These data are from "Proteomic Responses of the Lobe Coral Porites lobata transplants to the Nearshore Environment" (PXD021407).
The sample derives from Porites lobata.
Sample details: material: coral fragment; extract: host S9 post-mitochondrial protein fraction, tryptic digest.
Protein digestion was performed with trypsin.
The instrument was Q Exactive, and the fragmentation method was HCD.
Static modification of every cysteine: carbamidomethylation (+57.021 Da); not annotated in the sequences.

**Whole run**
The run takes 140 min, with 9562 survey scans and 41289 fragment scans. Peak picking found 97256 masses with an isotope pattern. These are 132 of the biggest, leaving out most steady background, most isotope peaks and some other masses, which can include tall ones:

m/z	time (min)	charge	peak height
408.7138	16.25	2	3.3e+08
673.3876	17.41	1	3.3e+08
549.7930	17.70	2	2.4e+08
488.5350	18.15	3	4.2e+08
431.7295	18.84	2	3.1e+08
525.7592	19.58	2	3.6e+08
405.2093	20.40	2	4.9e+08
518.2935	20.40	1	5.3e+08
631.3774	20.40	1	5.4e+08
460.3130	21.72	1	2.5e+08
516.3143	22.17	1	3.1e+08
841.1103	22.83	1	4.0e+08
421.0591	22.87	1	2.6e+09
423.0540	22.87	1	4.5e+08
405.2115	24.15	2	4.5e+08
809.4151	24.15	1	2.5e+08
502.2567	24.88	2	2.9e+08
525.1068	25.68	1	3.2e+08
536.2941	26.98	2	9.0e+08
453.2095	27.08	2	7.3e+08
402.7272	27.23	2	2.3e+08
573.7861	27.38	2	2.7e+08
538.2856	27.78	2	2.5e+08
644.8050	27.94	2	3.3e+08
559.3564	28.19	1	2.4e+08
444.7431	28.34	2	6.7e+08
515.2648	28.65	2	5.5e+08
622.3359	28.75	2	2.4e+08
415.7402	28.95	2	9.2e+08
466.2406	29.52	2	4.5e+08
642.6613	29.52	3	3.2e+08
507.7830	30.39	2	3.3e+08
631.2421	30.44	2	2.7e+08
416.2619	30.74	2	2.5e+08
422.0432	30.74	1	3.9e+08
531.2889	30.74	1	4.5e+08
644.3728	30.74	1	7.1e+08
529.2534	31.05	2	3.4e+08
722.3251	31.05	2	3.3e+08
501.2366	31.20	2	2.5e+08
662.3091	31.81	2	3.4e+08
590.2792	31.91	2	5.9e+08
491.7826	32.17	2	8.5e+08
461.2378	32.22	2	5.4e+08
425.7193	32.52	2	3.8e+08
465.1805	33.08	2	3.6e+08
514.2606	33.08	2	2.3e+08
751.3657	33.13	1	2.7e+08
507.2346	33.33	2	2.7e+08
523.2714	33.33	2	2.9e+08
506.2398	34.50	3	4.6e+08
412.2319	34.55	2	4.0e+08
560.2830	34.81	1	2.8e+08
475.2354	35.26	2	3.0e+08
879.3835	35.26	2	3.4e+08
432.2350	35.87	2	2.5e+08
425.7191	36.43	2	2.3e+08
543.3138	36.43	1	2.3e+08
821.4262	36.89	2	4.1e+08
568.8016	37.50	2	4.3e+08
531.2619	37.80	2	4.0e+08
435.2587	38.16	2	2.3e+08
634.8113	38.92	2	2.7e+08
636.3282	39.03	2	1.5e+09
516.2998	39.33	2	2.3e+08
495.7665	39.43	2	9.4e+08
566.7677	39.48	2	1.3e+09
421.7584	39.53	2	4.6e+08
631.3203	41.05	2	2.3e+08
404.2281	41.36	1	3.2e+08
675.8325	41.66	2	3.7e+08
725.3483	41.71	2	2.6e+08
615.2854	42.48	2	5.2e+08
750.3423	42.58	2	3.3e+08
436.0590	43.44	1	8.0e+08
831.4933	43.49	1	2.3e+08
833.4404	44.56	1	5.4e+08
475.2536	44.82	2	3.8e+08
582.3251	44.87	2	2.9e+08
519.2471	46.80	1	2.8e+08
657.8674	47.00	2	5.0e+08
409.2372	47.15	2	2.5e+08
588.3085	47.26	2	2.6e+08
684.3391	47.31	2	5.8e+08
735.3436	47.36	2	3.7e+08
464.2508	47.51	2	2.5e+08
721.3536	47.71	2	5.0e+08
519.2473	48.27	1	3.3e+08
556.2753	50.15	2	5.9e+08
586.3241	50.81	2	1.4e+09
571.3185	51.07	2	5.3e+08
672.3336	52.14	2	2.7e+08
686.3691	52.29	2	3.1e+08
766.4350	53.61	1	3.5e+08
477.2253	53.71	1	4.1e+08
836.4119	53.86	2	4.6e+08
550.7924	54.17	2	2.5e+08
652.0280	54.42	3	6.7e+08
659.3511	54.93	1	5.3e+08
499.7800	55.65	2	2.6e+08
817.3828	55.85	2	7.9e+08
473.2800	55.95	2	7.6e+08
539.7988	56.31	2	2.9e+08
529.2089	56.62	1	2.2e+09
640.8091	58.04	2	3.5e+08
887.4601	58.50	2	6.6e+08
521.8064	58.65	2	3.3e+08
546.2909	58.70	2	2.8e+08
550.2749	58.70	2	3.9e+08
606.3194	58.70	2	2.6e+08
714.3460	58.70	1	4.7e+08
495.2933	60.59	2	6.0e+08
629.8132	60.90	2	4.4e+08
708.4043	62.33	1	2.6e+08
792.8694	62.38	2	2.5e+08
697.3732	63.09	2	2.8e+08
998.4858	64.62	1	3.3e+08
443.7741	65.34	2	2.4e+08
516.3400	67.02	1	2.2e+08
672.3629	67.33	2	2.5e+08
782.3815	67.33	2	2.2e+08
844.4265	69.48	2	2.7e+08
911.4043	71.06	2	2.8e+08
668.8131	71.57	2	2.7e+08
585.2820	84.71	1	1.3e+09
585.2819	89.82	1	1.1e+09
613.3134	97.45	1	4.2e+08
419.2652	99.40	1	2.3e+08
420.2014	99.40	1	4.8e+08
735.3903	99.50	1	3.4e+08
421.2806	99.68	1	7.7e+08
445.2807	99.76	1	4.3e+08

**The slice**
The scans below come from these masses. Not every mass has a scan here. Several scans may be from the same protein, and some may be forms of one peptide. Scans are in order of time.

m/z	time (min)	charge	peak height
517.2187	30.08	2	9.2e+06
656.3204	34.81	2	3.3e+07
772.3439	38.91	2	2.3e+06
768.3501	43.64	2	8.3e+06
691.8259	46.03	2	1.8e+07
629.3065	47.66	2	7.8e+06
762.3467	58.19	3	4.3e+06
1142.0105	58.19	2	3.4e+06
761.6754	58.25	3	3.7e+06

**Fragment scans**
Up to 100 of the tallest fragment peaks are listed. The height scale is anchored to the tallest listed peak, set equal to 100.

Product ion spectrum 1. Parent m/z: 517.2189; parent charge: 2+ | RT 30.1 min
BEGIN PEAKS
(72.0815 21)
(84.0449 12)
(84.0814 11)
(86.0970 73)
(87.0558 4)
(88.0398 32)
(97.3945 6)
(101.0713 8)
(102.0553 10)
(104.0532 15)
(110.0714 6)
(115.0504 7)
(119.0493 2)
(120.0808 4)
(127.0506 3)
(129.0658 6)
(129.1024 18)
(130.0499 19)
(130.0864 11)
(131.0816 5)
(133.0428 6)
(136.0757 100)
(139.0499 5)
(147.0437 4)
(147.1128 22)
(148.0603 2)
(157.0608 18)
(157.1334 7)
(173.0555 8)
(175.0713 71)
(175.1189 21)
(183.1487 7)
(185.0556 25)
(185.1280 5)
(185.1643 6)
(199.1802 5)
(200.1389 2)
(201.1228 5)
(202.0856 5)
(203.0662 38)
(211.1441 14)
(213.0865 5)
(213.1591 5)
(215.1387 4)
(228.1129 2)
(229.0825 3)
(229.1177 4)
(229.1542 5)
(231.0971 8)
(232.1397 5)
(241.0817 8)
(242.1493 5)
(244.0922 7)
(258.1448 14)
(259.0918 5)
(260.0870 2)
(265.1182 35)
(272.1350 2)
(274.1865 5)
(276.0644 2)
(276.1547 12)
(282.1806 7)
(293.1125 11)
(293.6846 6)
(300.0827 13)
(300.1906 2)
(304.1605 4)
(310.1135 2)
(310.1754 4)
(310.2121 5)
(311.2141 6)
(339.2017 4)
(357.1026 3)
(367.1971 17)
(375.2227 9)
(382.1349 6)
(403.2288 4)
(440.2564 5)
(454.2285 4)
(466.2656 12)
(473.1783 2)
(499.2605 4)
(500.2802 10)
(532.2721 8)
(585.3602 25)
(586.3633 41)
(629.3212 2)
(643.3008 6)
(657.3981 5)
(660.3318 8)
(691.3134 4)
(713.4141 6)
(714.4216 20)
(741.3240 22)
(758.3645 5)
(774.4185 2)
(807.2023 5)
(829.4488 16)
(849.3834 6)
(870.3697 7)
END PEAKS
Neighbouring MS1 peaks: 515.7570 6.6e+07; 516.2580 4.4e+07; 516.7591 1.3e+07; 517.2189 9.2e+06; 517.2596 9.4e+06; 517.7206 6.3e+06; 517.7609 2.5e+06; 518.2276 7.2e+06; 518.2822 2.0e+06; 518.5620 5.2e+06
Suggested sequence: YECDVGYK
Posterior probability: 0.90
Source protein: Sushi, von Willebrand factor type A, EGF and pentraxin domain-containing protein 1-like (PLOB_00021381, A0ABN8NLK2)
Marked peaks: 72.0815 imm V, 84.0449 imm E-18, 84.0814 imm K-17, 88.0398 imm D, 102.0553 imm E, 129.1024 y1-18, 130.0864 y1-17, 133.0428 imm C(cam), 136.0757 imm Y, 147.1128 y1, 265.1182 a2, 293.1125 b2, 310.1754 y2, 367.1971 y3, 466.2656 y4, 741.3240 y6, 870.3697 y7

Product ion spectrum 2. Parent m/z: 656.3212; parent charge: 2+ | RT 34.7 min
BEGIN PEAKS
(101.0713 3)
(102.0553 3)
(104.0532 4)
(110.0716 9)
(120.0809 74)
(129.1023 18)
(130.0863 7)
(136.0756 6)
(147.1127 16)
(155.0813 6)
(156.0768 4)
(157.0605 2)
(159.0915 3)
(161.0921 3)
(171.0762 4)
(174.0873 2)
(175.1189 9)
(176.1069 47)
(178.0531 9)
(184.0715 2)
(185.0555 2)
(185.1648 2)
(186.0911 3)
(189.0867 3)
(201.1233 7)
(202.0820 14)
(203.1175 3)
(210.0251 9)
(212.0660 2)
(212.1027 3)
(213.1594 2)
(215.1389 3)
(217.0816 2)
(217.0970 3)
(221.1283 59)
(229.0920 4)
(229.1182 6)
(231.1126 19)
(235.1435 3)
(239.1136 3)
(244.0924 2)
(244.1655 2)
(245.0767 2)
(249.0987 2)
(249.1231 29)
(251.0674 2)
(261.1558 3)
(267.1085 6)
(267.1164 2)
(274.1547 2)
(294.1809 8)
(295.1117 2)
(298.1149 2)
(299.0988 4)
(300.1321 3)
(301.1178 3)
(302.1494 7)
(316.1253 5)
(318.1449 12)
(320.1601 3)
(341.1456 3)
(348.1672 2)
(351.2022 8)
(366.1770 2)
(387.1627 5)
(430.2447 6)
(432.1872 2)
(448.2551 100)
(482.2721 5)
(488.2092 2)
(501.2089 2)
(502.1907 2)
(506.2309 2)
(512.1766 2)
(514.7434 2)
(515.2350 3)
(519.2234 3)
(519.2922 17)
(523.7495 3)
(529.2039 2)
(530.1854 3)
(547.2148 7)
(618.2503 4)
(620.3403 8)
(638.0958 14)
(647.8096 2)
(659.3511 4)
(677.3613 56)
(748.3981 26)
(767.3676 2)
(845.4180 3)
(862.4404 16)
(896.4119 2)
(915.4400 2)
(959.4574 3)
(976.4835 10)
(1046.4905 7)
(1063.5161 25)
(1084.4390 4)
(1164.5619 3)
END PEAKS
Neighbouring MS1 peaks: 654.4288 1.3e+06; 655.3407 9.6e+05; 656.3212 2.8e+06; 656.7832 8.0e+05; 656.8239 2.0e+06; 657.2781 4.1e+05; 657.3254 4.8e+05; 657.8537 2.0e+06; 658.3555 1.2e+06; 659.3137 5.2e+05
Suggested sequence: FTSNNAGTAPGFK
Posterior probability: 0.99
Source protein: Sushi, von Willebrand factor type A, EGF and pentraxin domain-containing protein 1-like (PLOB_00021381, A0ABN8NLK2)
Marked peaks: 120.0809 imm F, 129.1023 y1-18, 130.0863 y1-17, 147.1127 y1, 155.0813 int PG, 161.0921 int TS-28, 171.0762 int TS-18, 174.0873 int SN-28, 184.0715 int SN-18, 189.0867 int TS, 202.0820 int SN, 221.1283 a2, 229.0920 int NN, 231.1126 b2-18, 249.1231 b2, 294.1809 y2, 298.1149 int SNN-18, 300.1321 int NNA, 302.1494 int PGF, 316.1253 int SNN, 318.1449 b3-18, 351.2022 y3, 387.1627 int SNNA, 430.2447 y4-18, 432.1872 b4-18, 448.2551 y4, 519.2922 y5, 523.7495 y11-17(2+), 547.2148 b5-17, 618.2503 b6-17, 620.3403 y6, 647.8096 parent-17(2+), 659.3511 y7-18, 677.3613 y7, 748.3981 y8, 845.4180 y9-17, 862.4404 y9, 959.4574 y10-17, 976.4835 y10, 1046.4905 y11-17, 1063.5161 y11, 1164.5619 y12

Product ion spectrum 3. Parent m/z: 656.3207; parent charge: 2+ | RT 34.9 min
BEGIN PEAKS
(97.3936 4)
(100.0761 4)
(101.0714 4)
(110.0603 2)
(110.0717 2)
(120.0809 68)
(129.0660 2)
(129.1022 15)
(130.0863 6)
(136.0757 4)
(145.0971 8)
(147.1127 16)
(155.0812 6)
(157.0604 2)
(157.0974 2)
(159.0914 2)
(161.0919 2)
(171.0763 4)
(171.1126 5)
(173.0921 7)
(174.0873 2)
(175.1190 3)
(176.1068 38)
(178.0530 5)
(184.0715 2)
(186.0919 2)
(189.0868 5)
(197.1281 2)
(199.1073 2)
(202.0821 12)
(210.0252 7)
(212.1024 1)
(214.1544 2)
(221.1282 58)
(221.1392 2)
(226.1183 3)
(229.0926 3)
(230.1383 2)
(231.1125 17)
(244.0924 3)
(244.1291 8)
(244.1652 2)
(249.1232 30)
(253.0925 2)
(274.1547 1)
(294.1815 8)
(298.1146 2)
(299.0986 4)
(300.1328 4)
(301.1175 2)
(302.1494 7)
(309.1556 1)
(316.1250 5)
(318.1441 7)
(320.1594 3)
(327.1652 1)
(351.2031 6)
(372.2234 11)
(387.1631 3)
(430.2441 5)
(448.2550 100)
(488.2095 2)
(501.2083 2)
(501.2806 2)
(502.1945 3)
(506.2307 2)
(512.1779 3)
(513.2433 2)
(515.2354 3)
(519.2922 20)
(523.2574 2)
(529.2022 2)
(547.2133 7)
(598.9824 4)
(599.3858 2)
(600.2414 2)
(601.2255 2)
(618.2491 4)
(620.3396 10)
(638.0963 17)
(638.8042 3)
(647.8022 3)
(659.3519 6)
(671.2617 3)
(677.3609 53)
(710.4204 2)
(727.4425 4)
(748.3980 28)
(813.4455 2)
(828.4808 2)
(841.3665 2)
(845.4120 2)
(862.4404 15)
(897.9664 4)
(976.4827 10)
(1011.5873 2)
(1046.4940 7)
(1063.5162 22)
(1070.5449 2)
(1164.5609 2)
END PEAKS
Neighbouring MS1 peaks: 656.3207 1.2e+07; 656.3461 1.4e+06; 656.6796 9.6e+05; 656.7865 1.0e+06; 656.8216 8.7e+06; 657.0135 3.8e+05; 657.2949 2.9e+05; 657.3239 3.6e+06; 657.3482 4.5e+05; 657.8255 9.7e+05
Same precursor as scan 2 and at about the same time. The peaks in common include that scan's y5, y6, y7, y8, y9, y10, y11 and y12.
Suggested sequence: FTSNNAGTAPGFK
Posterior probability: 0.99
Source protein: Sushi, von Willebrand factor type A, EGF and pentraxin domain-containing protein 1-like (PLOB_00021381, A0ABN8NLK2)
Marked peaks: 101.0714 int AG-28, 120.0809 imm F, 129.0660 int AG, 129.1022 y1-18, 130.0863 y1-17, 145.0971 int TA-28, 147.1127 y1, 155.0812 int PG, 161.0919 int TS-28, 171.0763 int TS-18, 173.0921 int TA, 174.0873 int SN-28, 184.0715 int SN-18, 189.0868 int TS, 202.0821 int SN, 221.1282 a2, 226.1183 int APG, 229.0926 int NN, 231.1125 b2-18, 249.1232 b2, 294.1815 y2, 298.1146 int SNN-18, 302.1494 int PGF, 316.1250 int SNN, 318.1441 b3-18, 327.1652 int GTAP, 351.2031 y3, 387.1631 int SNNA, 430.2441 y4-18, 448.2550 y4, 519.2922 y5, 523.2574 y11-18(2+), 547.2133 b5-17, 618.2491 b6-17, 620.3396 y6, 647.8022 parent-17(2+), 659.3519 y7-18, 677.3609 y7, 748.3980 y8, 845.4120 y9-17, 862.4404 y9, 976.4827 y10, 1046.4940 y11-17, 1063.5162 y11, 1164.5609 y12

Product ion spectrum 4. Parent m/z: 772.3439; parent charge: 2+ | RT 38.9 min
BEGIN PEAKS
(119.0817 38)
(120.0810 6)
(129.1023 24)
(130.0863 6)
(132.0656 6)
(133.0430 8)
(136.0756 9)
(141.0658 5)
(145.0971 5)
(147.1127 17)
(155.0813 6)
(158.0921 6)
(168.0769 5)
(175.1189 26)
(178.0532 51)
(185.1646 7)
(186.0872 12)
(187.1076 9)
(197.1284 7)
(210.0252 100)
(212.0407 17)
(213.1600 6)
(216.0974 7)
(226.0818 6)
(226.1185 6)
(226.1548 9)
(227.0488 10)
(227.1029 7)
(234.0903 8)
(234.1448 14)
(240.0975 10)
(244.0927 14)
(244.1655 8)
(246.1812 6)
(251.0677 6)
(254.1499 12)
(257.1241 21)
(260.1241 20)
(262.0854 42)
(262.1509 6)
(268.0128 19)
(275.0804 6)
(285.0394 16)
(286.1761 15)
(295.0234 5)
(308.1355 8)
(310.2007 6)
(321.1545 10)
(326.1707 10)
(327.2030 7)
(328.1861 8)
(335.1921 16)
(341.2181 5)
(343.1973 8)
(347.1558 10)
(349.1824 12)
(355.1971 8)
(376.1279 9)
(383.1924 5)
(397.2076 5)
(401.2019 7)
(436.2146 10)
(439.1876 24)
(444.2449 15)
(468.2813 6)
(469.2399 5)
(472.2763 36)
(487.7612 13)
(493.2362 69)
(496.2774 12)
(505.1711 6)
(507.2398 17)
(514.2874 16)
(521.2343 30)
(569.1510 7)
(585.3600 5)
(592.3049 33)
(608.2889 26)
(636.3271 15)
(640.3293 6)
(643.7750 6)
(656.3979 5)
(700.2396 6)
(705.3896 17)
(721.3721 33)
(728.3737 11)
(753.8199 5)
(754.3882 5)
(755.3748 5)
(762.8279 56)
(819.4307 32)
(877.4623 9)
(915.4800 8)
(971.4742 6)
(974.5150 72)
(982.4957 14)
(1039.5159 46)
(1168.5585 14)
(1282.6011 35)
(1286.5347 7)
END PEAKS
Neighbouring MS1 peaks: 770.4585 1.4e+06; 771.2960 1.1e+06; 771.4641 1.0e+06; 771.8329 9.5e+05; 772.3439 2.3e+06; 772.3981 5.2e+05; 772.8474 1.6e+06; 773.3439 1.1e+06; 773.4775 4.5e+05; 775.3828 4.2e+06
Suggested sequence: TCNEGYNLVGSSSR
Posterior probability: 0.99
Source protein: Sushi, von Willebrand factor type A, EGF and pentraxin domain-containing protein 1-like (PLOB_00021381, A0ABN8NLK2)
Marked peaks: 133.0430 imm C(cam), 136.0756 imm Y, 158.0921 y1-17, 175.1189 y1, 234.0903 a2, 262.0854 b2, 262.1509 y2, 327.2030 int NLV, 349.1824 y3, 376.1279 b3, 436.2146 y4, 493.2362 y5, 505.1711 b4, 592.3049 y6, 705.3896 y7, 819.4307 y8, 982.4957 y9, 1039.5159 y10, 1168.5585 y11, 1282.6011 y12

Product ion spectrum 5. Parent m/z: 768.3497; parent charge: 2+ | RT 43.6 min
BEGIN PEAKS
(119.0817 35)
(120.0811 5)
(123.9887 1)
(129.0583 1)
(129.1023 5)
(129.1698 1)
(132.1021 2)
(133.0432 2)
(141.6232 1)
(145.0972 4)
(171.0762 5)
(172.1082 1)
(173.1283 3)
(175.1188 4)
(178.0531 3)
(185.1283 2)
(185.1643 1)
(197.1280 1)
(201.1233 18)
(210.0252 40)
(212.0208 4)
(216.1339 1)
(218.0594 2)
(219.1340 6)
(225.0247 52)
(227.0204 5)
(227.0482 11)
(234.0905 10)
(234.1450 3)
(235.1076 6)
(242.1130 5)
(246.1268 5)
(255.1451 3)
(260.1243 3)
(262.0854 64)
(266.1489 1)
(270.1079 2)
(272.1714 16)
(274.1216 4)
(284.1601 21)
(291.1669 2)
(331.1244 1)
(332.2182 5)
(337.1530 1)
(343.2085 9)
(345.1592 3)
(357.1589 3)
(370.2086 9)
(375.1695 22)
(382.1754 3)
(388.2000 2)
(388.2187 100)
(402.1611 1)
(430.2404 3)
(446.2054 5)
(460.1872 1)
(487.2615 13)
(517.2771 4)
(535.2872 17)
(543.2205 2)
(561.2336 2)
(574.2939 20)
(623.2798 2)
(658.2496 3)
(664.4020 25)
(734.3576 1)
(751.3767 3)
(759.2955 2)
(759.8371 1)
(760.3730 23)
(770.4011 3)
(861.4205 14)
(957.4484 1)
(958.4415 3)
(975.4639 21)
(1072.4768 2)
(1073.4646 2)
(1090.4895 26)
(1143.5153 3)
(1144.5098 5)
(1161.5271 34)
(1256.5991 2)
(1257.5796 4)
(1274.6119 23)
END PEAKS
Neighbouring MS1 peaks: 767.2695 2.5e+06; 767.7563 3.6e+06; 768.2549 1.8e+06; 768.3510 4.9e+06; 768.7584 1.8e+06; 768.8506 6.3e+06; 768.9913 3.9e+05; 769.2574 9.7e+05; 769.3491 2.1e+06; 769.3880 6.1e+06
Suggested sequence: TCLADNTWSGSAPR
Posterior probability: 0.99
Source protein: Sushi, von Willebrand factor type A, EGF and pentraxin domain-containing protein 1-like (PLOB_00021381, A0ABN8NLK2)
Marked peaks: 133.0432 imm C(cam), 175.1188 y1, 185.1283 int LA, 234.0905 a2, 246.1268 int CL-28, 255.1451 y2-17, 262.0854 b2, 272.1714 y2, 274.1216 int CL, 331.1244 int DNT, 343.2085 y3, 345.1592 int CLA, 357.1589 b3-18, 375.1695 b3, 402.1611 int ADNT, 430.2404 y4, 446.2054 b4, 460.1872 int CLAD, 487.2615 y5, 543.2205 b5-18, 561.2336 b5, 574.2939 y6, 658.2496 b6-17, 759.2955 b7-17, 759.8371 parent-17(2+), 760.3730 y7, 861.4205 y8, 957.4484 y9-18, 958.4415 y9-17, 975.4639 y9, 1072.4768 y10-18, 1073.4646 y10-17, 1090.4895 y10, 1143.5153 y11-18, 1144.5098 y11-17, 1161.5271 y11, 1256.5991 y12-18, 1257.5796 y12-17, 1274.6119 y12

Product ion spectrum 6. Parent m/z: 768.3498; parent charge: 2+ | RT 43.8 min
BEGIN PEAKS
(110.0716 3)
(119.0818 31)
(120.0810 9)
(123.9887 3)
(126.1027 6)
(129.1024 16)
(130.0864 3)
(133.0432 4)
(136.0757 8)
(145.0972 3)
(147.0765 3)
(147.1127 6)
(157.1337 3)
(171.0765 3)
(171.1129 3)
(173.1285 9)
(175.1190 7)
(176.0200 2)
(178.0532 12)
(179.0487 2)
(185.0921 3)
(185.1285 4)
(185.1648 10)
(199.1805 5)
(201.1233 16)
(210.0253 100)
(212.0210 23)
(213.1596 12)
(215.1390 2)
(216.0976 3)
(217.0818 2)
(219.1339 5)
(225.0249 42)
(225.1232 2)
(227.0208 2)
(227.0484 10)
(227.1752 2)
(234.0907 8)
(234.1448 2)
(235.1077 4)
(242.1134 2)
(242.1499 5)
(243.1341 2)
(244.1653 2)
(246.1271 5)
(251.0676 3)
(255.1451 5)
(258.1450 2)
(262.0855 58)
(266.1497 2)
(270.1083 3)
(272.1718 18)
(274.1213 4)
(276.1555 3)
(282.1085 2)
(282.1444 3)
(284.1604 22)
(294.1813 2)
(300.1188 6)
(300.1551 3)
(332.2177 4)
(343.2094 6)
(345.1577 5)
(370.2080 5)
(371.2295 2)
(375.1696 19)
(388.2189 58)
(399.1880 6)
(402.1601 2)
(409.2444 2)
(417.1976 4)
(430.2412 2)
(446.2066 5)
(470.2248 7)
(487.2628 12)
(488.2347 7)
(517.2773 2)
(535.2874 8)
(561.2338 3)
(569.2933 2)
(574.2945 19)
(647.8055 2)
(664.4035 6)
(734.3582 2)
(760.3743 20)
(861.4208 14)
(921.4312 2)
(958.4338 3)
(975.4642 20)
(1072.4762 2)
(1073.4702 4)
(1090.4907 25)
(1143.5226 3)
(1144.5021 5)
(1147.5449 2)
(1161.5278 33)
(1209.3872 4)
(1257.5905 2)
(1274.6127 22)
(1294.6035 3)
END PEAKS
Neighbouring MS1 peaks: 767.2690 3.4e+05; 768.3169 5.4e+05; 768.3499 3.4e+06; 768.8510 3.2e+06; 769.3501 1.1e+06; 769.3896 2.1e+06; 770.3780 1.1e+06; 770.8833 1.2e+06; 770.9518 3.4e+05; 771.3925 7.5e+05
The same precursor as scan 5 and at about the same time. Recurring here: that scan's y5, y6, y7, y8, y9, y10, y11 and y12.
Suggested sequence: TCLADNTWSGSAPR
Posterior probability: 0.99
Source protein: Sushi, von Willebrand factor type A, EGF and pentraxin domain-containing protein 1-like (PLOB_00021381, A0ABN8NLK2)
Marked peaks: 133.0432 imm C(cam), 175.1190 y1, 216.0976 int GSA, 234.0907 a2, 255.1451 y2-17, 262.0855 b2, 272.1718 y2, 300.1551 int LAD, 343.2094 y3, 345.1577 int CLA, 375.1696 b3, 402.1601 int ADNT, 430.2412 y4, 446.2066 b4, 487.2628 y5, 488.2347 y9(2+), 561.2338 b5, 574.2945 y6, 760.3743 y7, 861.4208 y8, 958.4338 y9-17, 975.4642 y9, 1072.4762 y10-18, 1073.4702 y10-17, 1090.4907 y10, 1143.5226 y11-18, 1144.5021 y11-17, 1161.5278 y11, 1257.5905 y12-17, 1274.6127 y12

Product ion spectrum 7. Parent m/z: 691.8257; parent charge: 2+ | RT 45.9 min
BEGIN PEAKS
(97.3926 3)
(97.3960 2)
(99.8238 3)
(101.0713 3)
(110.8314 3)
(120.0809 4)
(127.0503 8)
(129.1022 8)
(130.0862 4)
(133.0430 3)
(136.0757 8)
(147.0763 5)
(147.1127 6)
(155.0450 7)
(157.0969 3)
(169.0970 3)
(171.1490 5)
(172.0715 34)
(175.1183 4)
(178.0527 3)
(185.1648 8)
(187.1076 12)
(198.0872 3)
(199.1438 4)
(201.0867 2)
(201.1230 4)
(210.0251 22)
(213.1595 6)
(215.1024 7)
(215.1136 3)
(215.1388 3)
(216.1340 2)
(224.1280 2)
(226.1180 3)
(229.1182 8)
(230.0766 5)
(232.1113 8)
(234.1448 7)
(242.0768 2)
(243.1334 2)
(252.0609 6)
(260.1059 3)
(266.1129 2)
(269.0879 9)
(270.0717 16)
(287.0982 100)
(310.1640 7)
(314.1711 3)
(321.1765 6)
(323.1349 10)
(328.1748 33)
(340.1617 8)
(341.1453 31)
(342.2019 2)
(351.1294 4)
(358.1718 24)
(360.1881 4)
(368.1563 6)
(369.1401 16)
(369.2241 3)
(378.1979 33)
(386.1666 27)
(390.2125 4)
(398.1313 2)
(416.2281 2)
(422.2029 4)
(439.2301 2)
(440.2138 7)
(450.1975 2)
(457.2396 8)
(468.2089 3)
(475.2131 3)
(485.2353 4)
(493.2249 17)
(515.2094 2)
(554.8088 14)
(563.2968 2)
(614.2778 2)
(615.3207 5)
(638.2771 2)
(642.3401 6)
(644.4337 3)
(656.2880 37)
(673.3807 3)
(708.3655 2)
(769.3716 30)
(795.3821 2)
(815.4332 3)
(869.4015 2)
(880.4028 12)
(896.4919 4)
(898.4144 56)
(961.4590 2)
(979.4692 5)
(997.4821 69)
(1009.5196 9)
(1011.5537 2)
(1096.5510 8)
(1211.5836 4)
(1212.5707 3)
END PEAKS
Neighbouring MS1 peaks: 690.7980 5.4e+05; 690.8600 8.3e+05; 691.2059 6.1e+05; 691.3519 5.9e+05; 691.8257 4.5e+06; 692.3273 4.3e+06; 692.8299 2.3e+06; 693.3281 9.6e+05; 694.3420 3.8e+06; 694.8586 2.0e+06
Suggested sequence: GNDVVEIYDGSSK
Posterior probability: 0.99
Source protein: Sushi, von Willebrand factor type A, EGF and pentraxin domain-containing protein 1-like (PLOB_00021381, A0ABN8NLK2)
Marked peaks: 129.1022 y1-18, 130.0862 y1-17, 136.0757 imm Y, 147.1127 y1, 155.0450 b2-17, 171.1490 int VV-28, 172.0715 b2, 187.1076 int DV-28, 199.1438 int VV, 201.1230 int VE-28, 215.1024 int DV, 215.1388 int EI-28, 216.1340 y2-18, 229.1182 int VE, 230.0766 int ND, 234.1448 y2, 243.1334 int EI, 269.0879 b3-18, 270.0717 b3-17, 287.0982 b3, 314.1711 int DVV, 321.1765 y3, 342.2019 int VEI, 358.1718 a4, 360.1881 y4-18, 368.1563 b4-18, 369.1401 b4-17, 378.1979 y4, 386.1666 b4, 457.2396 a5, 468.2089 b5-17, 475.2131 y5-18, 485.2353 b5, 493.2249 y5, 614.2778 b6, 638.2771 y6-18, 656.2880 y6, 769.3716 y7, 880.4028 y8-18, 898.4144 y8, 979.4692 y9-18, 997.4821 y9, 1096.5510 y10, 1211.5836 y11

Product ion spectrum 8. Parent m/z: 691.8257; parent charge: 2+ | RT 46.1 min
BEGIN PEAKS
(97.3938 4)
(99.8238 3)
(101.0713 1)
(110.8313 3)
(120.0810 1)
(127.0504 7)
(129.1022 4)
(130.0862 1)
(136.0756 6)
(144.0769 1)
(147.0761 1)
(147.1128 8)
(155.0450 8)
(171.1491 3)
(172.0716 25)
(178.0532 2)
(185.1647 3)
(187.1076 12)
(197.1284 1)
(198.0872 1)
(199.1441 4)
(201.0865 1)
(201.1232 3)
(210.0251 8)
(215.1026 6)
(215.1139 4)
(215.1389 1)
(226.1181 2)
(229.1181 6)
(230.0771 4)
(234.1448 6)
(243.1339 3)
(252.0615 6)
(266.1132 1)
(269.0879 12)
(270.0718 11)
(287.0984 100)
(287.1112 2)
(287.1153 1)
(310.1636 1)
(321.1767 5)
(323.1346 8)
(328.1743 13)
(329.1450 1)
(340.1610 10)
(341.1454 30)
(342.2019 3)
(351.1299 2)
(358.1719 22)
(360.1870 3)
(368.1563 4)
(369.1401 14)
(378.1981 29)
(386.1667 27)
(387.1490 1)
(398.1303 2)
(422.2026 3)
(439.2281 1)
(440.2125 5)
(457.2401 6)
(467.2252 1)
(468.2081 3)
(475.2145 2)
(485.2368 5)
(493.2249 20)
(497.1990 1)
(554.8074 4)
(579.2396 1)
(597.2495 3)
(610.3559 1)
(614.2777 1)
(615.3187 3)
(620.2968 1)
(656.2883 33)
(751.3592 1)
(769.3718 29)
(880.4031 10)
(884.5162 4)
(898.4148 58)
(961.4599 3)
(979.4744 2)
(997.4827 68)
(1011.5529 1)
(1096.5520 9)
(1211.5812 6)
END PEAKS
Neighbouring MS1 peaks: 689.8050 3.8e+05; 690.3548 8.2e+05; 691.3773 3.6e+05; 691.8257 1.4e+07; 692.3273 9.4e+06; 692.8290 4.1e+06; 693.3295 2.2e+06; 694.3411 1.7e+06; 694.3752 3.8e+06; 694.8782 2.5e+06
The same precursor as scan 7 and at about the same time. Recurring here: that scan's y4, y5, y6, y7, y8, y9, y10 and y11.
Suggested sequence: GNDVVEIYDGSSK
Posterior probability: 0.99
Source protein: Sushi, von Willebrand factor type A, EGF and pentraxin domain-containing protein 1-like (PLOB_00021381, A0ABN8NLK2)
Marked peaks: 129.1022 y1-18, 130.0862 y1-17, 136.0756 imm Y, 144.0769 a2, 147.1128 y1, 155.0450 b2-17, 171.1491 int VV-28, 172.0716 b2, 187.1076 int DV-28, 199.1441 int VV, 201.1232 int VE-28, 215.1026 int DV, 215.1389 int EI-28, 229.1181 int VE, 230.0771 int ND, 234.1448 y2, 243.1339 int EI, 269.0879 b3-18, 270.0718 b3-17, 287.0984 b3, 321.1767 y3, 329.1450 int NDV, 342.2019 int VEI, 358.1719 a4, 360.1870 y4-18, 368.1563 b4-18, 369.1401 b4-17, 378.1981 y4, 386.1667 b4, 457.2401 a5, 467.2252 b5-18, 468.2081 b5-17, 475.2145 y5-18, 485.2368 b5, 493.2249 y5, 597.2495 b6-17, 614.2777 b6, 656.2883 y6, 751.3592 y7-18, 769.3718 y7, 880.4031 y8-18, 898.4148 y8, 979.4744 y9-18, 997.4827 y9, 1096.5520 y10, 1211.5812 y11

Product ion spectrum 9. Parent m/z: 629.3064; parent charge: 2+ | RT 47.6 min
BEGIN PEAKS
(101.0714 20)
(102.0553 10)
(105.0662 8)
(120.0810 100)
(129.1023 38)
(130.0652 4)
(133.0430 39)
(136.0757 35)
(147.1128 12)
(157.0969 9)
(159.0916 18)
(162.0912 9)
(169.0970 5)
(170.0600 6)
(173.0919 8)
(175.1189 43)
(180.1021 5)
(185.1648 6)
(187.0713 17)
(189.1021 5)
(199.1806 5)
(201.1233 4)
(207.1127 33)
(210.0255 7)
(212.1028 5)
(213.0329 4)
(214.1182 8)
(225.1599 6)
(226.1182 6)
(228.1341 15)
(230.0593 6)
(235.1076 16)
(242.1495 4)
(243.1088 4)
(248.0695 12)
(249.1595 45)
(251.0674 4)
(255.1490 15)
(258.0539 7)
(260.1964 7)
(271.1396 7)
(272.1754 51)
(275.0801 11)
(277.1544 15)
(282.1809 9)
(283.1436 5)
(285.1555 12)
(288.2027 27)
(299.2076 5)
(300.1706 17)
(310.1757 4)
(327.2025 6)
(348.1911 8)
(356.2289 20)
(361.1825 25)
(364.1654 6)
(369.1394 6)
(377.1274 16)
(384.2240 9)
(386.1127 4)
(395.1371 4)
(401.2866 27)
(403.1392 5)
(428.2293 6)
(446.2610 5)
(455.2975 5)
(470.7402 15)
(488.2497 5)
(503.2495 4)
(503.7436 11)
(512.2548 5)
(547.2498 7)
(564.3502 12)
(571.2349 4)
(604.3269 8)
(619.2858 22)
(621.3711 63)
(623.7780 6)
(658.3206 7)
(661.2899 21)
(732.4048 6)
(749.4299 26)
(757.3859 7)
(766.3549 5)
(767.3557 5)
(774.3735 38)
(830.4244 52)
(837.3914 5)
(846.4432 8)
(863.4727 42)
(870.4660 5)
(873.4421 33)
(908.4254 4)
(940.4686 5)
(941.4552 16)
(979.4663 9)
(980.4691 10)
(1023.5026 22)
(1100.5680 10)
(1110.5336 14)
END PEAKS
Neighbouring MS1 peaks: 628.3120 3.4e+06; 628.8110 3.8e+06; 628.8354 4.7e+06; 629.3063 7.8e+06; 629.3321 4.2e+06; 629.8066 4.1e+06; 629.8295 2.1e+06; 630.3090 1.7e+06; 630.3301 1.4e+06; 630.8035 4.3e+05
Suggested sequence: FSCNQGYILR
Posterior probability: 0.99
Source protein: Sushi, von Willebrand factor type A, EGF and pentraxin domain-containing protein 1-like (PLOB_00021381, A0ABN8NLK2)
Marked peaks: 101.0714 imm Q, 120.0810 imm F, 133.0430 imm C(cam), 136.0757 imm Y, 175.1189 y1, 207.1127 a2, 235.1076 b2, 288.2027 y2, 377.1274 b3-18, 395.1371 b3, 401.2866 y3, 403.1392 int CNQ, 503.7436 y8-17(2+), 512.2548 y8(2+), 564.3502 y4, 621.3711 y5, 732.4048 y6-17, 749.4299 y6, 846.4432 y7-17, 863.4727 y7, 1023.5026 y8, 1110.5336 y9

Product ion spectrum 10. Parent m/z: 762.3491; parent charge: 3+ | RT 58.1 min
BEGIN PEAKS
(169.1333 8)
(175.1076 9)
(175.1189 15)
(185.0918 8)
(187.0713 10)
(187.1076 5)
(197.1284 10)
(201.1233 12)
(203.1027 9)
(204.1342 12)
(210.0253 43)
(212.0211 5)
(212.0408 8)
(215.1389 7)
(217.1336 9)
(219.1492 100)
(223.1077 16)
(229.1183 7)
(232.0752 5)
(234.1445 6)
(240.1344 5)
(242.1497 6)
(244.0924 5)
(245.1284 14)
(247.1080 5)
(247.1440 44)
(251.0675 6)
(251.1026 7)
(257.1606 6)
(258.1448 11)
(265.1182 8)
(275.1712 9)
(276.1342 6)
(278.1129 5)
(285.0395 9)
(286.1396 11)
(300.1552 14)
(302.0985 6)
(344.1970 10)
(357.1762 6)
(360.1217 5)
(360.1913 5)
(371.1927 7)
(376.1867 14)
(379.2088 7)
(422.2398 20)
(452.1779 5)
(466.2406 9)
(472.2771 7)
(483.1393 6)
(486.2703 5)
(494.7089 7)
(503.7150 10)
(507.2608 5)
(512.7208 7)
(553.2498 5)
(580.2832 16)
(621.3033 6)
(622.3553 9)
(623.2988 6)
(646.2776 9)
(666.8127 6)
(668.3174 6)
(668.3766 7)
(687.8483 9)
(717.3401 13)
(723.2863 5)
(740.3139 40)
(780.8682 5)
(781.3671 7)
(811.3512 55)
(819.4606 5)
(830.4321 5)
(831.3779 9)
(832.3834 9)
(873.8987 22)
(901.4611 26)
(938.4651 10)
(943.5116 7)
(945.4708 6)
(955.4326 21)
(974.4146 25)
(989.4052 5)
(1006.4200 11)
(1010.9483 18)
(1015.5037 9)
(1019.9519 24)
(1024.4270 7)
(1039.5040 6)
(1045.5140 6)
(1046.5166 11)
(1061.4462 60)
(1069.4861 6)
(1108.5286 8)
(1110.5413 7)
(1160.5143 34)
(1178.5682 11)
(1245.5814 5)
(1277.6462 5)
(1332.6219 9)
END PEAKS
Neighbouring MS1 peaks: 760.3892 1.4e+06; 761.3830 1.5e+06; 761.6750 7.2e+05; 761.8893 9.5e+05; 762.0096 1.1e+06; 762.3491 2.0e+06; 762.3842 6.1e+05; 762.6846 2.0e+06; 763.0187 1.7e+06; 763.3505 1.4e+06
Suggested sequence: TTTAGNNYNSVVSYACNSGFR with an M+2 precursor
Posterior probability: 0.90
Source protein: Sushi, von Willebrand factor type A, EGF and pentraxin domain-containing protein 1-like (PLOB_00021381, A0ABN8NLK2)
Marked peaks: 175.1076 a2, 175.1189 y1, 185.0918 b2-18, 203.1027 b2, 286.1396 b3-18, 357.1762 b4-18, 379.2088 y3, 466.2406 y4, 580.2832 y5, 723.2863 y6-17, 740.3139 y6, 811.3512 y7, 974.4146 y8, 1006.4200 b10-18, 1024.4270 b10, 1061.4462 y9, 1160.5143 y10

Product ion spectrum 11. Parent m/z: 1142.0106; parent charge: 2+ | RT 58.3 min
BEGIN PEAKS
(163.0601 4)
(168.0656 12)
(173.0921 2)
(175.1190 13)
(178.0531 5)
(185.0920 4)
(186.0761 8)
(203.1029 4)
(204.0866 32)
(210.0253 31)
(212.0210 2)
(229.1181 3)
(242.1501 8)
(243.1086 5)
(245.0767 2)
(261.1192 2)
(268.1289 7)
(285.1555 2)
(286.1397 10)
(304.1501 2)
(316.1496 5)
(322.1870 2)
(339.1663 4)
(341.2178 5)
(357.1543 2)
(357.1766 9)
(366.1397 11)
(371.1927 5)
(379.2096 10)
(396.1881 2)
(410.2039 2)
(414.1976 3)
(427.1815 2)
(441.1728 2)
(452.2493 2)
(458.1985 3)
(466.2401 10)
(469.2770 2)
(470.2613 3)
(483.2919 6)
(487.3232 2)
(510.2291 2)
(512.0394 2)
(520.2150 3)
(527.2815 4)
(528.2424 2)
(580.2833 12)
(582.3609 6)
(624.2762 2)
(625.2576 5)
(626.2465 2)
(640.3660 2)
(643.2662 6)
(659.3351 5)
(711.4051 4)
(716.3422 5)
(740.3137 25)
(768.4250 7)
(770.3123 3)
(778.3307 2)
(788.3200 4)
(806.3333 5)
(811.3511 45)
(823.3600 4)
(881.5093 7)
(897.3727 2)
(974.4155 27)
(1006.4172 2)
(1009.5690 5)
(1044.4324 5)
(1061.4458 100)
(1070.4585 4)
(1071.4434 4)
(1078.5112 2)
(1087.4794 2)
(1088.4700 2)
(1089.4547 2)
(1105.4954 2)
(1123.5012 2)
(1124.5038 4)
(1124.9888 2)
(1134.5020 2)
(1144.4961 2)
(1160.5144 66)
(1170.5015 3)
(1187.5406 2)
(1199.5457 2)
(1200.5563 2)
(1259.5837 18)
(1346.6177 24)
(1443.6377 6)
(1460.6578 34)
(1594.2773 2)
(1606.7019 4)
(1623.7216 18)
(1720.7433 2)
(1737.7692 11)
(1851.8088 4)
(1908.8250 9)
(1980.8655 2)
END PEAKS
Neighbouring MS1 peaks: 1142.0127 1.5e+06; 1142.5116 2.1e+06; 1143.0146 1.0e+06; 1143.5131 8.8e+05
Suggested sequence: TTTAGNNYNSVVSYACNSGFR
Posterior probability: 0.99
Source protein: Sushi, von Willebrand factor type A, EGF and pentraxin domain-containing protein 1-like (PLOB_00021381, A0ABN8NLK2)
Marked peaks: 173.0921 int TA, 175.1190 y1, 185.0920 b2-18, 203.1029 b2, 243.1086 int AGN, 286.1397 b3-18, 304.1501 b3, 322.1870 y2, 357.1543 int AGNN, 357.1766 b4-18, 379.2096 y3, 414.1976 b5-18, 466.2401 y4, 528.2424 b6-18, 580.2833 y5, 643.2662 b7-17, 740.3137 y6, 806.3333 b8-17, 811.3511 y7, 823.3600 b8, 974.4155 y8, 1006.4172 b10-18, 1061.4458 y9, 1105.4954 b11-18, 1123.5012 b11, 1160.5144 y10, 1259.5837 y11, 1346.6177 y12, 1443.6377 y13-17, 1460.6578 y13, 1606.7019 y14-17, 1623.7216 y14, 1720.7433 y15-17, 1737.7692 y15, 1851.8088 y16, 1908.8250 y17

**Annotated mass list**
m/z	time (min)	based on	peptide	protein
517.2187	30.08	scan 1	YECDVGYK	Sushi, von Willebrand factor type A, EGF and pentraxin domain-containing protein 1-like (A0ABN8NLK2)
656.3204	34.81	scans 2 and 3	FTSNNAGTAPGFK	Sushi, von Willebrand factor type A, EGF and pentraxin domain-containing protein 1-like (A0ABN8NLK2)
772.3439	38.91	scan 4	TCNEGYNLVGSSSR	Sushi, von Willebrand factor type A, EGF and pentraxin domain-containing protein 1-like (A0ABN8NLK2)
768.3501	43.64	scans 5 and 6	TCLADNTWSGSAPR	Sushi, von Willebrand factor type A, EGF and pentraxin domain-containing protein 1-like (A0ABN8NLK2)
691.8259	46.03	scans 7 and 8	GNDVVEIYDGSSK	Sushi, von Willebrand factor type A, EGF and pentraxin domain-containing protein 1-like (A0ABN8NLK2)
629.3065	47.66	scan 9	FSCNQGYILR	Sushi, von Willebrand factor type A, EGF and pentraxin domain-containing protein 1-like (A0ABN8NLK2)
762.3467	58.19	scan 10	TTTAGNNYNSVVSYACNSGFR with an M+2 precursor	Sushi, von Willebrand factor type A, EGF and pentraxin domain-containing protein 1-like (A0ABN8NLK2)
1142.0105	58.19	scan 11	TTTAGNNYNSVVSYACNSGFR	Sushi, von Willebrand factor type A, EGF and pentraxin domain-containing protein 1-like (A0ABN8NLK2)
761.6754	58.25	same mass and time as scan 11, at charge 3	TTTAGNNYNSVVSYACNSGFR	Sushi, von Willebrand factor type A, EGF and pentraxin domain-containing protein 1-like (A0ABN8NLK2)

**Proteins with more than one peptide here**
- Scans 1, 2, 3, 4, 5, 6, 7, 8, 9, 10 and 11: 7 peptides of Sushi, von Willebrand factor type A, EGF and pentraxin domain-containing protein 1-like (PLOB_00021381, A0ABN8NLK2). These scans cover residues 1849-1858, 1864-1877, 1895-1915, 1966-1973, 2083-2096, 2224-2236 and 2374-2386 of its 2400 residues.